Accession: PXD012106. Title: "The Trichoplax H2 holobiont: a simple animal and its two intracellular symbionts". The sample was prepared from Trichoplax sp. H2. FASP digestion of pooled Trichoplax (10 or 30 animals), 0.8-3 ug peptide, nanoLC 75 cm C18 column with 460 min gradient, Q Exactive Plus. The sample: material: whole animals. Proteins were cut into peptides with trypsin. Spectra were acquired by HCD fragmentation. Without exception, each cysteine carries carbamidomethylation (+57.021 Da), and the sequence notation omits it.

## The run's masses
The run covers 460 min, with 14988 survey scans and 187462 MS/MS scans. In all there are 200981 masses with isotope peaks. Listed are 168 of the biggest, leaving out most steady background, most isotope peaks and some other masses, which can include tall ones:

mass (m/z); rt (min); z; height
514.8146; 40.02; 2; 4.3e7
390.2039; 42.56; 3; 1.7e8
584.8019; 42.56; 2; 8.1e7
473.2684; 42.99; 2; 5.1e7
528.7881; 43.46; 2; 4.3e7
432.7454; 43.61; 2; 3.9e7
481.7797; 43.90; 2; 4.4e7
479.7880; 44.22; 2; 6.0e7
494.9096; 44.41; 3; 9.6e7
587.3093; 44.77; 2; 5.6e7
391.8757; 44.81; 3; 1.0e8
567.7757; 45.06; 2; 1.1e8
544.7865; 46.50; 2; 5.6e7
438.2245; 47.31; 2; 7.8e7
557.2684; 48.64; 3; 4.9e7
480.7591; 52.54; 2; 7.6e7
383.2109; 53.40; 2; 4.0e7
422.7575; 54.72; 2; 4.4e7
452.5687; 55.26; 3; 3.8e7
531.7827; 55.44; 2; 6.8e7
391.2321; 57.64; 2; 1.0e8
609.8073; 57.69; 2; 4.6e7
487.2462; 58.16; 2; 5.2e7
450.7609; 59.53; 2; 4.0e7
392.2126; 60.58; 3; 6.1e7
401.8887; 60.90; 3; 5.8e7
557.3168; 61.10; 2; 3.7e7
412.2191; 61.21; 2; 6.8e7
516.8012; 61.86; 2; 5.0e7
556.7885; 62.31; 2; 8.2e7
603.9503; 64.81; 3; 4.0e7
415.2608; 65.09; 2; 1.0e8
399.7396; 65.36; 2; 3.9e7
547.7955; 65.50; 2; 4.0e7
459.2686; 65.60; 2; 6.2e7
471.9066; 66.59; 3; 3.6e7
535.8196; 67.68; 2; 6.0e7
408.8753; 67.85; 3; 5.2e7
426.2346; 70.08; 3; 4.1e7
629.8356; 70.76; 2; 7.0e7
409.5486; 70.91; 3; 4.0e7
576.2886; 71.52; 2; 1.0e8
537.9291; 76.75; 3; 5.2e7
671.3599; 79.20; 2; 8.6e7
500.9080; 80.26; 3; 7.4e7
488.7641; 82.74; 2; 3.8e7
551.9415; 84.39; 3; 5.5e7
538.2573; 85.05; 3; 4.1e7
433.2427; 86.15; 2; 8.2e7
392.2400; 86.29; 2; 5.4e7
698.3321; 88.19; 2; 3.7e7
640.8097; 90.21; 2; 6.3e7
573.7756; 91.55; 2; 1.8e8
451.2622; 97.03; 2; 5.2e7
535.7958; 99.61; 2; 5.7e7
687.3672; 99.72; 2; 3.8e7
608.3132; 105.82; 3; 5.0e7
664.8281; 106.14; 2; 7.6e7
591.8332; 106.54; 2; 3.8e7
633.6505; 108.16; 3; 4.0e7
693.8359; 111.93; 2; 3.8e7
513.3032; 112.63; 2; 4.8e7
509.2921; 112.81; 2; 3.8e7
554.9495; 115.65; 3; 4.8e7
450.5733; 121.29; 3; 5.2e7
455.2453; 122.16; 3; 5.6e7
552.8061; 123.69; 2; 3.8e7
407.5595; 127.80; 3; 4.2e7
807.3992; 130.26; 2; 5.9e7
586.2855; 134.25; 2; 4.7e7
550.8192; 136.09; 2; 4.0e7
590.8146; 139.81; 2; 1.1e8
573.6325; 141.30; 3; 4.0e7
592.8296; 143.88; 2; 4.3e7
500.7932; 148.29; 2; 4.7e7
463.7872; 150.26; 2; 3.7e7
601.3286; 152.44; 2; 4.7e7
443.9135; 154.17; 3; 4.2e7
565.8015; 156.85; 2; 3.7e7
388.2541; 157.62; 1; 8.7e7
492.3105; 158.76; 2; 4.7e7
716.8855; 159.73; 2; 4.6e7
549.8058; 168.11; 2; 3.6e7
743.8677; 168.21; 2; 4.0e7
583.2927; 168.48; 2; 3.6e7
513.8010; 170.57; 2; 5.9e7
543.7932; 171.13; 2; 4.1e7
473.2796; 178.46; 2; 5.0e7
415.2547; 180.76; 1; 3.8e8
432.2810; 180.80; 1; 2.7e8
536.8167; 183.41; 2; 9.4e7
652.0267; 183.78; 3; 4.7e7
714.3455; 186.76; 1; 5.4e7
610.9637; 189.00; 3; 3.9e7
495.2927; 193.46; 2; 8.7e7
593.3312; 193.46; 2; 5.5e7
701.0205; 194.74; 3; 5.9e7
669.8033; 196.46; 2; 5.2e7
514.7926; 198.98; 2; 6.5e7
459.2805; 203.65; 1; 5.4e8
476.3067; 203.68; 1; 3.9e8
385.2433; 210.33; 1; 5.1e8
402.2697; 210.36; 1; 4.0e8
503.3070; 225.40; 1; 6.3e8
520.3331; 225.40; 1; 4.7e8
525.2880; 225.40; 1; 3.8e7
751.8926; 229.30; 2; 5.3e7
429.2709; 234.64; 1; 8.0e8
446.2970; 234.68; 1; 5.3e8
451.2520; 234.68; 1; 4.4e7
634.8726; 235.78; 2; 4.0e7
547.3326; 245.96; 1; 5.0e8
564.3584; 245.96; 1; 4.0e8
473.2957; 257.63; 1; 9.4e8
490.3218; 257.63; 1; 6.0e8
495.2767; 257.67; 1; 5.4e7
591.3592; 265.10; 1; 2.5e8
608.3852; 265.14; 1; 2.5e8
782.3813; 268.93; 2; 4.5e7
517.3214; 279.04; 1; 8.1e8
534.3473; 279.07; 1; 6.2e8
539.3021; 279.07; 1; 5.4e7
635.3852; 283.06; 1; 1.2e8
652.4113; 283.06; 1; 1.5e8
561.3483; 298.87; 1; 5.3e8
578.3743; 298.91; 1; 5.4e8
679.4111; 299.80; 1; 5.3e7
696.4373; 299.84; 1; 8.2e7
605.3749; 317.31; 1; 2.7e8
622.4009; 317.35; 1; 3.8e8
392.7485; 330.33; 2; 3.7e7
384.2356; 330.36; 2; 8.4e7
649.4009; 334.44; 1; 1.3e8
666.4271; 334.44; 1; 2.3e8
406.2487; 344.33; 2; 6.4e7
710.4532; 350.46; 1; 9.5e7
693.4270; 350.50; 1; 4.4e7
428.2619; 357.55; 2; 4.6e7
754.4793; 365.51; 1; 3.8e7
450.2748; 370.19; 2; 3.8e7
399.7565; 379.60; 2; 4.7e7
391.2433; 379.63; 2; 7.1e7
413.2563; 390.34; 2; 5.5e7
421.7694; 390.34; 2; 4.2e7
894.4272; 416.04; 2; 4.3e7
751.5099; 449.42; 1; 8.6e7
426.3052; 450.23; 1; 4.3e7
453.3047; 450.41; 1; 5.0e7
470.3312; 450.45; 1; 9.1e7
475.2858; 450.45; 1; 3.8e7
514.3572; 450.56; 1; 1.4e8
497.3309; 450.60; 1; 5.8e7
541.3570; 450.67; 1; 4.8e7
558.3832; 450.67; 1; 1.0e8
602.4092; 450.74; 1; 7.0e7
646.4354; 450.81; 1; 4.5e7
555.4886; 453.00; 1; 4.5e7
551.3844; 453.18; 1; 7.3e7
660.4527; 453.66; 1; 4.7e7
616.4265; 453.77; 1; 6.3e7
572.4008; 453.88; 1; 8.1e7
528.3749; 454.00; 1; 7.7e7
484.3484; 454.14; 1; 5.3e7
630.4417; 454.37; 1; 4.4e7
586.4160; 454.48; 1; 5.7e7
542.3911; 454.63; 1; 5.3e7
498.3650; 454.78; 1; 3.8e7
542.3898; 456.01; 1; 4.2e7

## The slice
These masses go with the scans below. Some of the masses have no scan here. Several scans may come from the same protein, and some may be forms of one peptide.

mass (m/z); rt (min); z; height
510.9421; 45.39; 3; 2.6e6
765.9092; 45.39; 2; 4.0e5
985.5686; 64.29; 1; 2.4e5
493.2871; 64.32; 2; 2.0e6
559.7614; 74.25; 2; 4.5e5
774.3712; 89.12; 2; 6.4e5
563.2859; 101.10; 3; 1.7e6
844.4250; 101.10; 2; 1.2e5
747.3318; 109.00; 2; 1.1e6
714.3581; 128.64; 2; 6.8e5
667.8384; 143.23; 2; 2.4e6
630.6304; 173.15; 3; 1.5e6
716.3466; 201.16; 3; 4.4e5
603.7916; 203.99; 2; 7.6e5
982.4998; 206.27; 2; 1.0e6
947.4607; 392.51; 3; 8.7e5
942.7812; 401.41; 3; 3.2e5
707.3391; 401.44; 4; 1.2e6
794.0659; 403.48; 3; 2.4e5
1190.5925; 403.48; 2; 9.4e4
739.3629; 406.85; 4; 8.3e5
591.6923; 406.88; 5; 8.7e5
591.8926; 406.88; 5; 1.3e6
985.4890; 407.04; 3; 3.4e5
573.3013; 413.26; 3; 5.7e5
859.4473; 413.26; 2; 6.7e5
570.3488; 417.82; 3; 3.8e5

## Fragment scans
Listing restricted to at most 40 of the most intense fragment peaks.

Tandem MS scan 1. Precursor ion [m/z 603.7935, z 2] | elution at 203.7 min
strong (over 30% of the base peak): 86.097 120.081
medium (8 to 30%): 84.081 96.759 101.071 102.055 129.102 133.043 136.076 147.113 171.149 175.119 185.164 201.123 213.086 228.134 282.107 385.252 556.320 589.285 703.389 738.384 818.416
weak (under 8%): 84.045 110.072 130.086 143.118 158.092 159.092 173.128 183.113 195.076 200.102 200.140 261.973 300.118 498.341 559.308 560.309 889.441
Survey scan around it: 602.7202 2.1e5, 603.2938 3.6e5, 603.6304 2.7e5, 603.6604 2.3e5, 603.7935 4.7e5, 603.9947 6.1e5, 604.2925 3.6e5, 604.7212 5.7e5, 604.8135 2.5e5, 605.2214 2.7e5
Leading candidate: (+42.01)-TSSADFGNPLR
Est. probability: 0.99
Protein: Rab6 (TRIADDRAFT_24643, B3RUC8, Trichoplax adhaerens)
Annotation: 175.119 (y1 +R); 385.252 (y3 +PL); 556.320 (y5 +GN); 703.389 (y6 +F); 818.416 (y7 +D); 158.092 (y1-NH3); 213.086 (b2-H2O); 300.118 (b3-H2O); 86.097 (immonium L/I); 120.081 (immonium F)

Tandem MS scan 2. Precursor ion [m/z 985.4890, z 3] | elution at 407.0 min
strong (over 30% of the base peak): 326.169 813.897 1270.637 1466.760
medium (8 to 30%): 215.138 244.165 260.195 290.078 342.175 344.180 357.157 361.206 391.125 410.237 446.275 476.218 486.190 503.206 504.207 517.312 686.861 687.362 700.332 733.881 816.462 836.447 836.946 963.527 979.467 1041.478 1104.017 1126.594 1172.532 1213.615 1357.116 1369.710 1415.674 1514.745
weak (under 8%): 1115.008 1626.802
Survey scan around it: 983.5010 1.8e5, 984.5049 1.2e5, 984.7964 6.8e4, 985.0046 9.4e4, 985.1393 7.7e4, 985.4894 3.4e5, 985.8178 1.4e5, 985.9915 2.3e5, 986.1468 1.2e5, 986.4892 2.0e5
Leading candidate: KLGEALNFSENNLQEFDKETSHFTR
Est. probability: 0.60
Protein: Expressed protein (TRIADDRAFT_63551, B3RIK7, Trichoplax adhaerens), if the peptide is right
Annotation: 1041.478 (y17++); 1115.008 (y18++ +F); 1357.116 (y23++); 1104.017 (b19++); 410.237 (b4-H2O); 979.467 (prec-H2O+++)

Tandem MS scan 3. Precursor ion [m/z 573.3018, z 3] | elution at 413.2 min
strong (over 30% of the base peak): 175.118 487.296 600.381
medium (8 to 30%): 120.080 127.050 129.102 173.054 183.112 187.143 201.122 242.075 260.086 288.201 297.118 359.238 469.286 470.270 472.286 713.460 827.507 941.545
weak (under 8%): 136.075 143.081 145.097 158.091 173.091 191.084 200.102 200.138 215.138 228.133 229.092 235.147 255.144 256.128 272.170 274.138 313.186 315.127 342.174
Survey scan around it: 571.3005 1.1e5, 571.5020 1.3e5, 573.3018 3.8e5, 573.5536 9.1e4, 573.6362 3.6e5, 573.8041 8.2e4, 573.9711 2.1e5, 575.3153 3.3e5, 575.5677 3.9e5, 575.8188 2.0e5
Leading candidate: GDSMTATLNNLIQALR
Est. probability: 0.99
Protein: Expressed protein (TRIADDRAFT_63551, B3RIK7, Trichoplax adhaerens)
Annotation: 175.118 (y1 +R); 288.201 (y2 +L); 359.238 (y3 +A); 487.296 (y4 +Q); 600.381 (y5 +I); 713.460 (y6 +L); 827.507 (y7 +N); 941.545 (y8 +N); 173.054 (b2 +GD); 260.086 (b3 +S); 158.091 (y1-NH3); 469.286 (y4-H2O); 470.270 (y4-NH3); 242.075 (b3-H2O); 145.097 (TA-CO internal); 173.091 (TA internal); 187.143 (TL-CO internal); 200.102 (QA internal); 200.138 (LN-CO internal); 215.138 (TL internal); 228.133 (LN internal); 229.092 (NN internal); 256.128 (TAT-H2O internal); 274.138 (TAT internal); 313.186 (IQA internal); 342.174 (LNN internal)

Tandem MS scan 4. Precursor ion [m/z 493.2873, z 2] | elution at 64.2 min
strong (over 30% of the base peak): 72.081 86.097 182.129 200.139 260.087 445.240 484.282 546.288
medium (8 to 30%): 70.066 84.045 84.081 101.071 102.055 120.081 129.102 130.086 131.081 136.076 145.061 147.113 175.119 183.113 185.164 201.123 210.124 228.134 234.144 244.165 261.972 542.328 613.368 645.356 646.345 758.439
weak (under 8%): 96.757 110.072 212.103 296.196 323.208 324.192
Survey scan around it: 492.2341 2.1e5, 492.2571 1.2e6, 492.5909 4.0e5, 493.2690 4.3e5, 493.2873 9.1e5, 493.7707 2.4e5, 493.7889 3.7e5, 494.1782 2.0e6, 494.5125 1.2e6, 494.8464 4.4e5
Leading candidate: QVIVTPNSK
Est. probability: 0.99
Protein: PDZ GRASP-type domain-containing protein (TRIADDRAFT_23196, B3RRG0, Trichoplax adhaerens)
Annotation: 147.113 (y1 +K); 234.144 (y2 +S); 445.240 (y4 +PN); 546.288 (y5 +T); 645.356 (y6 +V); 758.439 (y7 +I); 228.134 (b2 +QV); 129.102 (y1-H2O); 130.086 (y1-NH3); 210.124 (b2-H2O); 323.208 (b3-H2O); 324.192 (b3-NH3); 101.071 (a1); 200.139 (a2); 484.282 (prec-H2O++); 183.113 (VT-H2O internal); 201.123 (VT internal); 212.103 (PN internal); 70.066 (immonium P); 72.081 (immonium V); 84.045 (immonium Q-NH3); 84.081 (immonium K-NH3); 86.097 (immonium L/I)

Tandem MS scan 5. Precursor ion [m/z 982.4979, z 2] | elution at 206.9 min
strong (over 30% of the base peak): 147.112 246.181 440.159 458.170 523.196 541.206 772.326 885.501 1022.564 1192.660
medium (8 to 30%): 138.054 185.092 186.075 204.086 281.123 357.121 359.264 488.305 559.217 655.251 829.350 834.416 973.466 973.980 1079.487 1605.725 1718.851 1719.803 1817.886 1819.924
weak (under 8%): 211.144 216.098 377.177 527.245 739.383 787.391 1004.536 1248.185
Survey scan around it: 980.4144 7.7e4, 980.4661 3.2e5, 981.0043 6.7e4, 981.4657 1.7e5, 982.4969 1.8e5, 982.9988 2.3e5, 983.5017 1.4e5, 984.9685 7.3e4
Leading candidate: not identified

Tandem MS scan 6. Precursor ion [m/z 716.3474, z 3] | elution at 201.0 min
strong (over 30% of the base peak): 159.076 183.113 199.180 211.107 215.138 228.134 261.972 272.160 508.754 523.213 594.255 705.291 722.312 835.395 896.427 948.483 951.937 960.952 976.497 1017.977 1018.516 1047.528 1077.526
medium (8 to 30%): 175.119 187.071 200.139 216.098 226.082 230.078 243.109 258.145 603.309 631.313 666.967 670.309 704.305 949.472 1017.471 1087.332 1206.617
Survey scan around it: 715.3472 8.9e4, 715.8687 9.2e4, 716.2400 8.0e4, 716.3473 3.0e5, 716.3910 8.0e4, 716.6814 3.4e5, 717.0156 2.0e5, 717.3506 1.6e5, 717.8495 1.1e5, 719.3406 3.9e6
Leading candidate: LNQDNDELKEILQASCEK
Est. probability: 0.99
Protein: PDZ GRASP-type domain-containing protein (TRIADDRAFT_23196, B3RRG0, Trichoplax adhaerens)
Annotation: 523.213 (y4); 594.255 (y5 +A); 722.312 (y6 +Q); 835.395 (y7 +L); 948.483 (y8 +I); 1077.526 (y9 +E); 603.309 (y10++ +K); 896.427 (y15++); 1017.471 (y17++ +NQ); 228.134 (b2 +LN); 258.145 (y2-H2O); 704.305 (y6-H2O); 705.291 (y6-NH3); 951.937 (y16-NH3++); 211.107 (b2-NH3); 200.139 (a2); 159.076 (AS internal); 230.078 (DN internal); 243.109 (NQ internal); 1017.977 (y17++ iso1)

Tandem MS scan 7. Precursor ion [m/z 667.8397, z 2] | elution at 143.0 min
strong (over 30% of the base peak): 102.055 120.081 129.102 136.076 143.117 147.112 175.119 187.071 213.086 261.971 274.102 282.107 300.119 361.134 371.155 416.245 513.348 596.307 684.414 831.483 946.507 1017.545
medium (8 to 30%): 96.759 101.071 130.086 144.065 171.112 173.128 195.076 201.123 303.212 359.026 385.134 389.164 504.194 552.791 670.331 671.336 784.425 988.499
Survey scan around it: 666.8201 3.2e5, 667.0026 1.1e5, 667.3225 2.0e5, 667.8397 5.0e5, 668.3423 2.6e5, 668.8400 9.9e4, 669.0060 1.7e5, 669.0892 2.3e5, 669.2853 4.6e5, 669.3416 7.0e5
Compared with scan 1, the neutral mass is about 128.09 Da heavier. Moved by the same mass: scan 1's y1 to 303.212 (y2 here), y3 to 513.348 (y4 here), y5 to 684.414 (y6 here), y6 to 831.483 (y7 here), y7 to 946.507 (y8 here).
Leading candidate: (+42.01)-TSSADFGNPLRK
Est. probability: 0.99
Protein: Rab6 (TRIADDRAFT_24643, B3RUC8, Trichoplax adhaerens)
Annotation: 147.112 (y1 +K); 303.212 (y2 +R); 513.348 (y4 +PL); 684.414 (y6 +GN); 831.483 (y7 +F); 416.245 (y7++); 946.507 (y8 +D); 1017.545 (y9 +A); 552.791 (y10++ +S); 596.307 (y11++ +S); 144.065 (b1 +(+42.01)-T); 389.164 (b4 +SSA); 504.194 (b5 +D); 129.102 (y1-H2O); 130.086 (y1-NH3); 213.086 (b2-H2O); 300.119 (b3-H2O); 371.155 (b4-H2O); 187.071 (AD internal); 274.102 (SAD internal); 361.134 (SSAD internal); 120.081 (immonium F)

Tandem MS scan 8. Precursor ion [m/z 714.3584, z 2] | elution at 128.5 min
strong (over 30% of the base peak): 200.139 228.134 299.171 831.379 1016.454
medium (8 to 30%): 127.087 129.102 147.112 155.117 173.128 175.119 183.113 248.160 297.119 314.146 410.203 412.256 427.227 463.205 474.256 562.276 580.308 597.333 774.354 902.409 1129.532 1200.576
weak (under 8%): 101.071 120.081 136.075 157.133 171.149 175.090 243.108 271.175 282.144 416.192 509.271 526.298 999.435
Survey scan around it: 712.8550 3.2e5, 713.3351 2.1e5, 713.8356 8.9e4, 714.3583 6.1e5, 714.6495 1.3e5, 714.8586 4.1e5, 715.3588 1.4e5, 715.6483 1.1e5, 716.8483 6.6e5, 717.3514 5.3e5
Leading candidate: NIAINAGPDVCQR
Est. probability: 0.99
Protein: SYO1-like TPR repeats domain-containing protein (TRIADDRAFT_59888, B3S6Q4, Trichoplax adhaerens)
Annotation: 175.119 (y1 +R); 463.205 (y3 +CQ); 562.276 (y4 +V); 774.354 (y6 +PD); 831.379 (y7 +G); 416.192 (y7++); 902.409 (y8 +A); 1016.454 (y9 +N); 1129.532 (y10 +I); 1200.576 (y11 +A); 228.134 (b2 +NI); 299.171 (b3 +A); 412.256 (b4 +I); 526.298 (b5 +N); 597.333 (b6 +A); 999.435 (y9-NH3); 282.144 (b3-NH3); 509.271 (b5-NH3); 580.308 (b6-NH3); 200.139 (a2); 271.175 (a3); 243.108 (NAG internal); 101.071 (immonium Q)

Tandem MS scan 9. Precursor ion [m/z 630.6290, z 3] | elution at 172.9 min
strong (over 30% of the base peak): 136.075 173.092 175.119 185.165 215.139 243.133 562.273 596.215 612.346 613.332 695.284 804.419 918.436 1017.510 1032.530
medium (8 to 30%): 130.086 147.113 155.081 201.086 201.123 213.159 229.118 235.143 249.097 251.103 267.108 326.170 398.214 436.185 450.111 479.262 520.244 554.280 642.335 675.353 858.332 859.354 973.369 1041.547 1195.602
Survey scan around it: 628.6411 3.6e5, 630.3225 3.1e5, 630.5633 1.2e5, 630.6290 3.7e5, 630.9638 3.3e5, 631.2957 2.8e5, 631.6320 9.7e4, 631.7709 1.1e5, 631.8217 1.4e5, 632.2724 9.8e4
Leading candidate: LVEHPLDIDYVCCEK
Est. probability: 0.75
Annotation: 147.113 (y1 +K); 436.185 (y3 +CE); 596.215 (y4 +C); 695.284 (y5 +V); 858.332 (y6 +Y); 973.369 (y7 +D); 213.159 (b2 +LV); 479.262 (b4 +EH); 804.419 (b7 +PLD); 1032.530 (b9 +ID); 1195.602 (b10 +Y); 130.086 (y1-NH3); 185.165 (a2); 201.123 (VE-CO internal); 229.118 (VE internal); 249.097 (EH-H2O internal); 267.108 (EH internal); 326.170 (PLD internal); 450.111 (CCE internal); 554.280 (PLDID internal); 136.075 (immonium Y)

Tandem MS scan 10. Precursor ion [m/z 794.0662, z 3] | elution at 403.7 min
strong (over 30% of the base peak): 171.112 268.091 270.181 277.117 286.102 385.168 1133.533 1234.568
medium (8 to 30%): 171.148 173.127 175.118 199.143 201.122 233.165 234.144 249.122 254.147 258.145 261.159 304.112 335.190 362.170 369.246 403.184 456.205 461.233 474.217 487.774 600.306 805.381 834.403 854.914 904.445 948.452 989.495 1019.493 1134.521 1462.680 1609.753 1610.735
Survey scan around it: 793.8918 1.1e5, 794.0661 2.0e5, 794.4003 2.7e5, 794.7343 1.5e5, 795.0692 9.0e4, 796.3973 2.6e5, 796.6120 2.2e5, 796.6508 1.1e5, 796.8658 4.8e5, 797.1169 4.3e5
Leading candidate: DSTVAVVVFDITNANSFHQTSK
Est. probability: 0.99
Protein: Rab6 (TRIADDRAFT_24643, B3RUC8, Trichoplax adhaerens)
Annotation: 234.144 (y2 +SK); 335.190 (y3 +T); 600.306 (y5 +HQ); 834.403 (y7 +SF); 948.452 (y8 +N); 1019.493 (y9 +A); 1133.533 (y10 +N); 1234.568 (y11 +T); 1462.680 (y13 +DI); 1609.753 (y14 +F); 805.381 (y14++); 854.914 (y15++ +V); 904.445 (y16++ +V); 989.495 (y18++ +AV); 304.112 (b3 +DST); 403.184 (b4 +V); 474.217 (b5 +A); 286.102 (b3-H2O); 385.168 (b4-H2O); 456.205 (b5-H2O); 171.112 (VA internal); 171.148 (VV-CO internal); 173.127 (TV-CO internal); 199.143 (VV internal); 201.122 (TV internal); 270.181 (VAV internal); 362.170 (VFD internal); 369.246 (VAVV internal); 461.233 (VVFD internal)

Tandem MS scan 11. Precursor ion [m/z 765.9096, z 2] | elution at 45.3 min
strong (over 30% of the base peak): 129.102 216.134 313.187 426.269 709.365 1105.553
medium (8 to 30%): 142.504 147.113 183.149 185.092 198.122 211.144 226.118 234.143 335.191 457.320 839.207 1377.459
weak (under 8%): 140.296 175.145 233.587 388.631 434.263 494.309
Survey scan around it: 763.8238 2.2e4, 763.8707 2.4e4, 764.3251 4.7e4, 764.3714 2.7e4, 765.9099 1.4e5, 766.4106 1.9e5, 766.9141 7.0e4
Leading candidate: IPSKPQSASSNVTSK
Est. probability: 0.99
Protein: PDZ GRASP-type domain-containing protein (TRIADDRAFT_23196, B3RRG0, Trichoplax adhaerens)
Annotation: 147.113 (y1 +K); 234.143 (y2 +S); 335.191 (y3 +T); 434.263 (y4 +V); 1105.553 (y11); 709.365 (y14++ +PSK); 211.144 (b2 +IP); 426.269 (b4 +SK); 129.102 (y1-H2O); 216.134 (y2-H2O); 183.149 (a2); 185.092 (PS internal); 198.122 (PQ-CO internal); 226.118 (PQ internal); 313.187 (PSK internal)

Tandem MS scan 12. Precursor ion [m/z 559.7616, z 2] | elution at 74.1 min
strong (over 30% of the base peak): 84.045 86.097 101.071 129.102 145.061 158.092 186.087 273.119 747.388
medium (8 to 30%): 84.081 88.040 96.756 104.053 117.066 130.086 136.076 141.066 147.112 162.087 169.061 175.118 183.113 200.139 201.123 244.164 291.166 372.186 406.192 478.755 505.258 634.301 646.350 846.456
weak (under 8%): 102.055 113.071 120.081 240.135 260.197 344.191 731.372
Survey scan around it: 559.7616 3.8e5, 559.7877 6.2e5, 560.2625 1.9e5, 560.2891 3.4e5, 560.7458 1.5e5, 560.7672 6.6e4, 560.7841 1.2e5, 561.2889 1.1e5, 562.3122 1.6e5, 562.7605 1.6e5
Leading candidate: NASDMDLQPK
Est. probability: 0.99
Protein: Expressed protein (TRIADDRAFT_63551, B3RIK7, Trichoplax adhaerens)
Annotation: 147.112 (y1 +K); 244.164 (y2 +P); 731.372 (y6); 186.087 (b2 +NA); 273.119 (b3 +S); 129.102 (y1-H2O); 130.086 (y1-NH3); 169.061 (b2-NH3); 158.092 (a2); 84.045 (immonium Q-NH3); 84.081 (immonium K-NH3); 86.097 (immonium L/I); 88.040 (immonium D); 101.071 (immonium Q); 104.053 (immonium M)

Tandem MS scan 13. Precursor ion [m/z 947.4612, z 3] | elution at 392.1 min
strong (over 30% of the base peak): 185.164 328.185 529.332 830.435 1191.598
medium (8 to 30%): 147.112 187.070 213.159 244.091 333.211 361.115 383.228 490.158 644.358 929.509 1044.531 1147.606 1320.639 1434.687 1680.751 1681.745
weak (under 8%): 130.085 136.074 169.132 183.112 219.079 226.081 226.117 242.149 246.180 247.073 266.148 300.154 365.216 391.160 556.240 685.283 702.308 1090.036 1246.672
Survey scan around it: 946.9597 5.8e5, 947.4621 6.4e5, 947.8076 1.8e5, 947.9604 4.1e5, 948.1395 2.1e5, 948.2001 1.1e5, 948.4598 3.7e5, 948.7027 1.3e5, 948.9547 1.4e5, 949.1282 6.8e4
Leading candidate: DALQFSPSCPQTYVVPQIYDRLDK
Est. probability: 0.90
Protein: Carboxylic ester hydrolase (TRIADDRAFT_32115, B3SA32, Trichoplax adhaerens)
Annotation: 147.112 (y1 +K); 1147.606 (y9); 1246.672 (y10 +V); 1090.036 (y18++); 187.070 (b2 +DA); 300.154 (b3 +L); 130.085 (y1-NH3); 136.074 (immonium Y)
Another precursor seems to contribute: IVDMNEFDVWDPVSVK (2+, m/z 946.96): 213.159 (b2); 246.180 (y2); 328.185 (b3); 333.211 (y3); 529.332 (y5); 644.358 (y6); 702.308 (b6); 830.435 (y7); 929.509 (y8); 1044.531 (y9); 1191.598 (y10); 1320.639 (y11); 1434.687 (y12); 1680.751 (y14)

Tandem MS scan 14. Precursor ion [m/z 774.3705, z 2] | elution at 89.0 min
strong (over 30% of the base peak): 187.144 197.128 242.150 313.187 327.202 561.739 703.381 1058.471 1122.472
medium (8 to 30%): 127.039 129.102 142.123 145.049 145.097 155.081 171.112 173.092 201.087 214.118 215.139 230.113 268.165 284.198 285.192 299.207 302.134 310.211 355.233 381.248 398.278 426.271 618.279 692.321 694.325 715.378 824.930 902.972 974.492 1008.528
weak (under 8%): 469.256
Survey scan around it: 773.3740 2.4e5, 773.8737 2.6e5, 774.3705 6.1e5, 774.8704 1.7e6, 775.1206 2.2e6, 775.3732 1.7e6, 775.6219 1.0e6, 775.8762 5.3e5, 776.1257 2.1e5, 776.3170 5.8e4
Leading candidate: VAAALPGM(+15.99)ESAQDSGK
Est. probability: 0.90
Protein: Rab6 (TRIADDRAFT_24643, B3RUC8, Trichoplax adhaerens)
Annotation: 692.321 (y7); 1122.472 (y11); 561.739 (y11++); 618.279 (y12++ +L); 171.112 (b2 +VA); 242.150 (b3 +A); 313.187 (b4 +A); 426.271 (b5 +L); 129.102 (y1-H2O); 1058.471 (y11-CH4SO); 285.192 (a4); 398.278 (a5); 214.118 (AAA internal); 268.165 (LPG internal); 327.202 (AAAL internal)

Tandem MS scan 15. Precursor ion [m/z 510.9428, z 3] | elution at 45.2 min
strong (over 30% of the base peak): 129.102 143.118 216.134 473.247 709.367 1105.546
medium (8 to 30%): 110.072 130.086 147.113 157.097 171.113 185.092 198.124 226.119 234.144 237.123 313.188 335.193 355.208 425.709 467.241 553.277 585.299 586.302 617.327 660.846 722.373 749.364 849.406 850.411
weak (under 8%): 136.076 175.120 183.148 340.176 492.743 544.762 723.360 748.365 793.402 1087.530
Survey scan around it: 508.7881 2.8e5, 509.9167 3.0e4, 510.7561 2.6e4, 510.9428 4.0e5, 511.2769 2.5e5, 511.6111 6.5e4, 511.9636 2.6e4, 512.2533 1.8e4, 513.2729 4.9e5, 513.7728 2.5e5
The same neutral mass as scan 11, at another charge and at about the same time. Shared peaks include that scan's y1, y2, y3, y11 and y14++.
Leading candidate: IPSKPQSASSNVTSK
Est. probability: 0.99
Protein: PDZ GRASP-type domain-containing protein (TRIADDRAFT_23196, B3RRG0, Trichoplax adhaerens)
Annotation: 147.113 (y1 +K); 234.144 (y2 +S); 335.193 (y3 +T); 722.373 (y7); 793.402 (y8 +A); 1105.546 (y11 +PQS); 553.277 (y11++); 617.327 (y12++ +K); 660.846 (y13++ +S); 709.367 (y14++ +P); 473.247 (y14+++); 129.102 (y1-H2O); 130.086 (y1-NH3); 216.134 (y2-H2O); 1087.530 (y11-H2O); 544.762 (y11-NH3++); 183.148 (a2); 313.188 (PSK internal)

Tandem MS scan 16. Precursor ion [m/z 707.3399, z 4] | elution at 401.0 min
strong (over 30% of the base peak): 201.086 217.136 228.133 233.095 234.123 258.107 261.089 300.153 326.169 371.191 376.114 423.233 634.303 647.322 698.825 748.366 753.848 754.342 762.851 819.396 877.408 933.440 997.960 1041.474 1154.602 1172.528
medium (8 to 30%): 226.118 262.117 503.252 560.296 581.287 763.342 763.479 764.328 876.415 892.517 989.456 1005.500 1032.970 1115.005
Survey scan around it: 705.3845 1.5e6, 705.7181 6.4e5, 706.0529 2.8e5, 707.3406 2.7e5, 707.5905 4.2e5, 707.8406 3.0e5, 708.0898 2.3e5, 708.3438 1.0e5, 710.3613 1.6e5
Leading candidate: LGEALNFSENNLQEFDKETSHFTR
Est. probability: 0.99
Protein: Expressed protein (TRIADDRAFT_63551, B3RIK7, Trichoplax adhaerens)
Annotation: 423.233 (y3 +FTR); 560.296 (y4 +H); 647.322 (y5 +S); 748.366 (y6 +T); 877.408 (y7 +E); 1005.500 (y8 +K); 503.252 (y8++); 634.303 (y10++ +FD); 698.825 (y11++ +E); 762.851 (y12++ +Q); 819.396 (y13++ +L); 876.415 (y14++ +N); 933.440 (y15++ +N); 997.960 (y16++ +E); 1041.474 (y17++ +S); 1115.005 (y18++ +F); 300.153 (b3 +LGE); 371.191 (b4 +A); 753.848 (y12-H2O++); 754.342 (y12-NH3++); 989.456 (y16-NH3++); 1032.970 (y17-NH3++); 581.287 (b6-NH3); 1172.528 (b11-NH3); 201.086 (EA internal); 228.133 (LN internal); 234.123 (NF-CO internal); 258.107 (QE internal); 262.117 (NF internal)

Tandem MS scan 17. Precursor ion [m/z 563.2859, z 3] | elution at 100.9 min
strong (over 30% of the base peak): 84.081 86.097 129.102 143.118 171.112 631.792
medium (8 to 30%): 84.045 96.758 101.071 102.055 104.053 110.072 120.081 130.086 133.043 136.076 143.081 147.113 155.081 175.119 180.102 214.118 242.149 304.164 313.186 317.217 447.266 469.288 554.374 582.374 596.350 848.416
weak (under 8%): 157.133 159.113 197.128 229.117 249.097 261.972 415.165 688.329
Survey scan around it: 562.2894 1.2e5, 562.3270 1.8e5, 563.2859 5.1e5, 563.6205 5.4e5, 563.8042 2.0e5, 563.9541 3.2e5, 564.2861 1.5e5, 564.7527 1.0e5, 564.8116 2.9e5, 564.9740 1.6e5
Compared with scan 14, the neutral mass is about 140.11 Da heavier. The peaks in common include that scan's b2, b3 and b4. Shifted by that mass, divided by the ion's charge: that scan's y11++ to 631.792 (y12++ here), y12++ to 688.329 (y13++ here).
Leading candidate: VAAALPGMESAQDSGKR
Est. probability: 0.90
Protein: Rab6 (TRIADDRAFT_24643, B3RUC8, Trichoplax adhaerens)
Annotation: 175.119 (y1 +R); 447.266 (y4 +SGK); 848.416 (y8); 631.792 (y12++); 688.329 (y13++ +L); 171.112 (b2 +VA); 242.149 (b3 +A); 313.186 (b4 +A); 143.118 (a2); 143.081 (AA internal); 155.081 (PG internal); 214.118 (AAA internal); 415.165 (PGME internal); 84.045 (immonium E-H2O); 84.081 (immonium K-NH3); 86.097 (immonium L/I); 101.071 (immonium Q); 102.055 (immonium E); 104.053 (immonium M)

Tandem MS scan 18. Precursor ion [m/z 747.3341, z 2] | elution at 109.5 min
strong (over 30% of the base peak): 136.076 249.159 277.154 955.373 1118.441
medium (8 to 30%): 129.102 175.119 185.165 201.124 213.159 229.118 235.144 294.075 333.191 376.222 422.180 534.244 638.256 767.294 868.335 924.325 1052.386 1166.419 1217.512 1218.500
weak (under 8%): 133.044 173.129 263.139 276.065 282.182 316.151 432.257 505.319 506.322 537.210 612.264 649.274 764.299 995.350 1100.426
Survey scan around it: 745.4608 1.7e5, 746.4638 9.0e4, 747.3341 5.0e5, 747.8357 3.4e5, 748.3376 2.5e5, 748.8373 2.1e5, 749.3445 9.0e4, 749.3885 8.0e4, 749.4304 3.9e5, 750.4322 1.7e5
Leading candidate: LYVYSTETDSCR
Est. probability: 0.99
Protein: PDZ GRASP-type domain-containing protein (TRIADDRAFT_23196, B3RRG0, Trichoplax adhaerens)
Annotation: 175.119 (y1 +R); 422.180 (y3 +SC); 537.210 (y4 +D); 638.256 (y5 +T); 767.294 (y6 +E); 868.335 (y7 +T); 955.373 (y8 +S); 1118.441 (y9 +Y); 1217.512 (y10 +V); 277.154 (b2 +LY); 376.222 (b3 +V); 1100.426 (y9-H2O); 249.159 (a2); 235.144 (YV-CO internal); 263.139 (YV internal); 133.044 (immonium C(cam)); 136.076 (immonium Y)

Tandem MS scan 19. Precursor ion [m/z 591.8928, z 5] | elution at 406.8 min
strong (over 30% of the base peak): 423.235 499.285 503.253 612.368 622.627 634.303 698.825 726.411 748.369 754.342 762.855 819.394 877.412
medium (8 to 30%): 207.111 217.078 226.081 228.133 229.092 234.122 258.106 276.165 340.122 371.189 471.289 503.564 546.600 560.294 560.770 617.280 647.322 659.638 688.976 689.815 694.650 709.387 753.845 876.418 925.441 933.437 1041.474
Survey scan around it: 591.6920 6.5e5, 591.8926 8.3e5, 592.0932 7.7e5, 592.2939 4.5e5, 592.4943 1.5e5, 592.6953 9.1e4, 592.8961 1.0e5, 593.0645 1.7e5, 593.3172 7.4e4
Leading candidate: KLGEALNFSENNLQEFDKETSHFTR isolated at M+1
Est. probability: 0.99
Protein: Expressed protein (TRIADDRAFT_63551, B3RIK7, Trichoplax adhaerens)
Annotation: 276.165 (y2 +TR); 423.235 (y3 +F); 560.294 (y4 +H); 647.322 (y5 +S); 748.369 (y6 +T); 877.412 (y7 +E); 503.253 (y8++ +K); 560.770 (y9++ +D); 634.303 (y10++ +F); 698.825 (y11++ +E); 762.855 (y12++ +Q); 819.394 (y13++ +L); 546.600 (y13+++); 876.418 (y14++ +N); 933.437 (y15++ +N); 622.627 (y15+++); 1041.474 (y17++ +SE); 694.650 (y17+++); 499.285 (b5); 612.368 (b6 +L); 726.411 (b7 +N); 689.815 (y11-H2O++); 753.845 (y12-H2O++); 754.342 (y12-NH3++); 709.387 (b7-NH3); 471.289 (a5); 228.133 (LN internal); 229.092 (NN internal); 258.106 (QE internal); 371.189 (LQE internal)

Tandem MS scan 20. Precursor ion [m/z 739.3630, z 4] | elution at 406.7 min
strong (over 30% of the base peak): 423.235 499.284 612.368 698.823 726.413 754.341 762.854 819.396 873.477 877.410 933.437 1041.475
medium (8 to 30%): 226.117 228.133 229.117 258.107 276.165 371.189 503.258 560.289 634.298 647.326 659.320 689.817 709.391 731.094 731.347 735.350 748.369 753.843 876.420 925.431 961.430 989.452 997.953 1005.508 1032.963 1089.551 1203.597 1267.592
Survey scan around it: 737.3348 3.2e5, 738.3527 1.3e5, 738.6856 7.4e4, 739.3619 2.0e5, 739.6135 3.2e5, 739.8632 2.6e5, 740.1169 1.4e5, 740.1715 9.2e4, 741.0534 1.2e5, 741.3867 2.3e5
Against scan 16, the neutral mass is about 128.09 Da heavier. Shared peaks include scan 16's y10++, y11++, y12++, y13++, y14++, y15++, y16++ and y17++. Shifted by that mass: scan 16's b4 to 499.284 (b5 here).
Leading candidate: KLGEALNFSENNLQEFDKETSHFTR
Est. probability: 0.99
Protein: Expressed protein (TRIADDRAFT_63551, B3RIK7, Trichoplax adhaerens)
Annotation: 276.165 (y2 +TR); 423.235 (y3 +F); 560.289 (y4 +H); 647.326 (y5 +S); 748.369 (y6 +T); 877.410 (y7 +E); 1005.508 (y8 +K); 503.258 (y8++); 1267.592 (y10 +FD); 634.298 (y10++); 698.823 (y11++ +E); 762.854 (y12++ +Q); 819.396 (y13++ +L); 876.420 (y14++ +N); 933.437 (y15++ +N); 997.953 (y16++ +E); 1041.475 (y17++ +S); 499.284 (b5); 612.368 (b6 +L); 726.413 (b7 +N); 873.477 (b8 +F); 1089.551 (b10 +SE); 1203.597 (b11 +N); 659.320 (b12++ +N); 731.347 (y6-NH3); 689.817 (y11-H2O++); 753.843 (y12-H2O++); 754.341 (y12-NH3++); 989.452 (y16-NH3++); 1032.963 (y17-NH3++); 709.391 (b7-NH3); 228.133 (LN internal); 258.107 (QE internal); 371.189 (LQE internal)

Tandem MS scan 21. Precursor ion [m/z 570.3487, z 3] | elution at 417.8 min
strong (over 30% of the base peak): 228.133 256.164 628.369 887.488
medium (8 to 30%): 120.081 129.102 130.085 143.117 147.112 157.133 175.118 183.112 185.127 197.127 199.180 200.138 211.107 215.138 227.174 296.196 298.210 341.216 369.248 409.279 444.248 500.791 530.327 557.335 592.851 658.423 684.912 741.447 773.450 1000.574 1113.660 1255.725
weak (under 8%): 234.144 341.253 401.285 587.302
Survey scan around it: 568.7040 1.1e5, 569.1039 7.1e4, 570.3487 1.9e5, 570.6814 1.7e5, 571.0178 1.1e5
Leading candidate: LNLIAAILNDKELLR
Est. probability: 0.99
Protein: C2 DOCK-type domain-containing protein (TRIADDRAFT_56921, B3RWX8, Trichoplax adhaerens)
Annotation: 175.118 (y1 +R); 401.285 (y3 +LL); 530.327 (y4 +E); 658.423 (y5 +K); 773.450 (y6 +D); 887.488 (y7 +N); 444.248 (y7++); 1000.574 (y8 +L); 500.791 (y8++); 1113.660 (y9 +I); 557.335 (y9++); 592.851 (y10++ +A); 1255.725 (y11 +A); 628.369 (y11++); 684.912 (y12++ +I); 741.447 (y13++ +L); 228.133 (b2 +LN); 341.216 (b3 +L); 211.107 (b2-NH3); 200.138 (a2); 157.133 (IA-CO internal); 185.127 (IA internal); 199.180 (LI-CO internal); 227.174 (LI internal); 256.164 (IAA internal); 298.210 (LIA internal); 369.248 (LIAA internal)

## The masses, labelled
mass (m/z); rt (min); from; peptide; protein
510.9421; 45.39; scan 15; IPSKPQSASSNVTSK; PDZ GRASP-type domain-containing protein (B3RRG0)
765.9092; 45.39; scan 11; IPSKPQSASSNVTSK; PDZ GRASP-type domain-containing protein (B3RRG0)
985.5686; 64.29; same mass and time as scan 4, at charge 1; QVIVTPNSK; PDZ GRASP-type domain-containing protein (B3RRG0)
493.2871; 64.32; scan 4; QVIVTPNSK; PDZ GRASP-type domain-containing protein (B3RRG0)
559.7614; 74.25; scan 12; NASDMDLQPK; Expressed protein (B3RIK7)
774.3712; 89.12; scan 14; VAAALPGM(+15.99)ESAQDSGK; Rab6 (B3RUC8)
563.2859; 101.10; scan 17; VAAALPGMESAQDSGKR; Rab6 (B3RUC8)
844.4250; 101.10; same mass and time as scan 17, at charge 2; VAAALPGMESAQDSGKR; Rab6 (B3RUC8)
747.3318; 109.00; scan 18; LYVYSTETDSCR; PDZ GRASP-type domain-containing protein (B3RRG0)
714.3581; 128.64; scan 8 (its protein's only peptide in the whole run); NIAINAGPDVCQR; SYO1-like TPR repeats domain-containing protein (B3S6Q4) (rests on one peptide)
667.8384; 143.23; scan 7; (+42.01)-TSSADFGNPLRK; Rab6 (B3RUC8)
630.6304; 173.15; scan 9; LVEHPLDIDYVCCEK (uncertain); -
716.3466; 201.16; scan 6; LNQDNDELKEILQASCEK; PDZ GRASP-type domain-containing protein (B3RRG0)
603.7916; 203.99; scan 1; (+42.01)-TSSADFGNPLR; Rab6 (B3RUC8)
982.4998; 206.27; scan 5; unassigned; -
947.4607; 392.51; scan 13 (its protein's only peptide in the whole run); DALQFSPSCPQTYVVPQIYDRLDK; Carboxylic ester hydrolase (B3SA32) (rests on one peptide)
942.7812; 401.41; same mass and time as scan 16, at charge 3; LGEALNFSENNLQEFDKETSHFTR; Expressed protein (B3RIK7)
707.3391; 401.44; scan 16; LGEALNFSENNLQEFDKETSHFTR; Expressed protein (B3RIK7)
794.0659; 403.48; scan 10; DSTVAVVVFDITNANSFHQTSK; Rab6 (B3RUC8)
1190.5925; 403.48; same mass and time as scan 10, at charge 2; DSTVAVVVFDITNANSFHQTSK; Rab6 (B3RUC8)
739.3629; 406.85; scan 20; KLGEALNFSENNLQEFDKETSHFTR; Expressed protein (B3RIK7)
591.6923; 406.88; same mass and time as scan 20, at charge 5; KLGEALNFSENNLQEFDKETSHFTR; Expressed protein (B3RIK7)
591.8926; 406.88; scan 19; KLGEALNFSENNLQEFDKETSHFTR isolated at M+1; Expressed protein (B3RIK7)
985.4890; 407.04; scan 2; KLGEALNFSENNLQEFDKETSHFTR (uncertain); Expressed protein (B3RIK7), if the peptide is right
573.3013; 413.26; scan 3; GDSMTATLNNLIQALR; Expressed protein (B3RIK7)
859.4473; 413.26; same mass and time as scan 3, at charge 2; GDSMTATLNNLIQALR; Expressed protein (B3RIK7)
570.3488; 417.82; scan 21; LNLIAAILNDKELLR; C2 DOCK-type domain-containing protein (B3RWX8)

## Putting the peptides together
- Scans 1, 7, 10, 14 and 17: 5 peptides of Rab6 (TRIADDRAFT_24643, B3RUC8, Trichoplax adhaerens). These scans cover residues 2-13, 85-106 and 170-186 of its 208 residues.
- Scans 3, 12, 16, 19 and 20: 4 peptides of Expressed protein (TRIADDRAFT_63551, B3RIK7, Trichoplax adhaerens). These scans cover residues 59-68, 86-110 and 122-137 of its 151 residues. Scan 2 may belong here too.
- Scans 4, 6, 11, 15 and 18: 4 peptides of PDZ GRASP-type domain-containing protein (TRIADDRAFT_23196, B3RRG0, Trichoplax adhaerens). These scans cover residues 49-66, 164-184 and 203-217 of its 228 residues.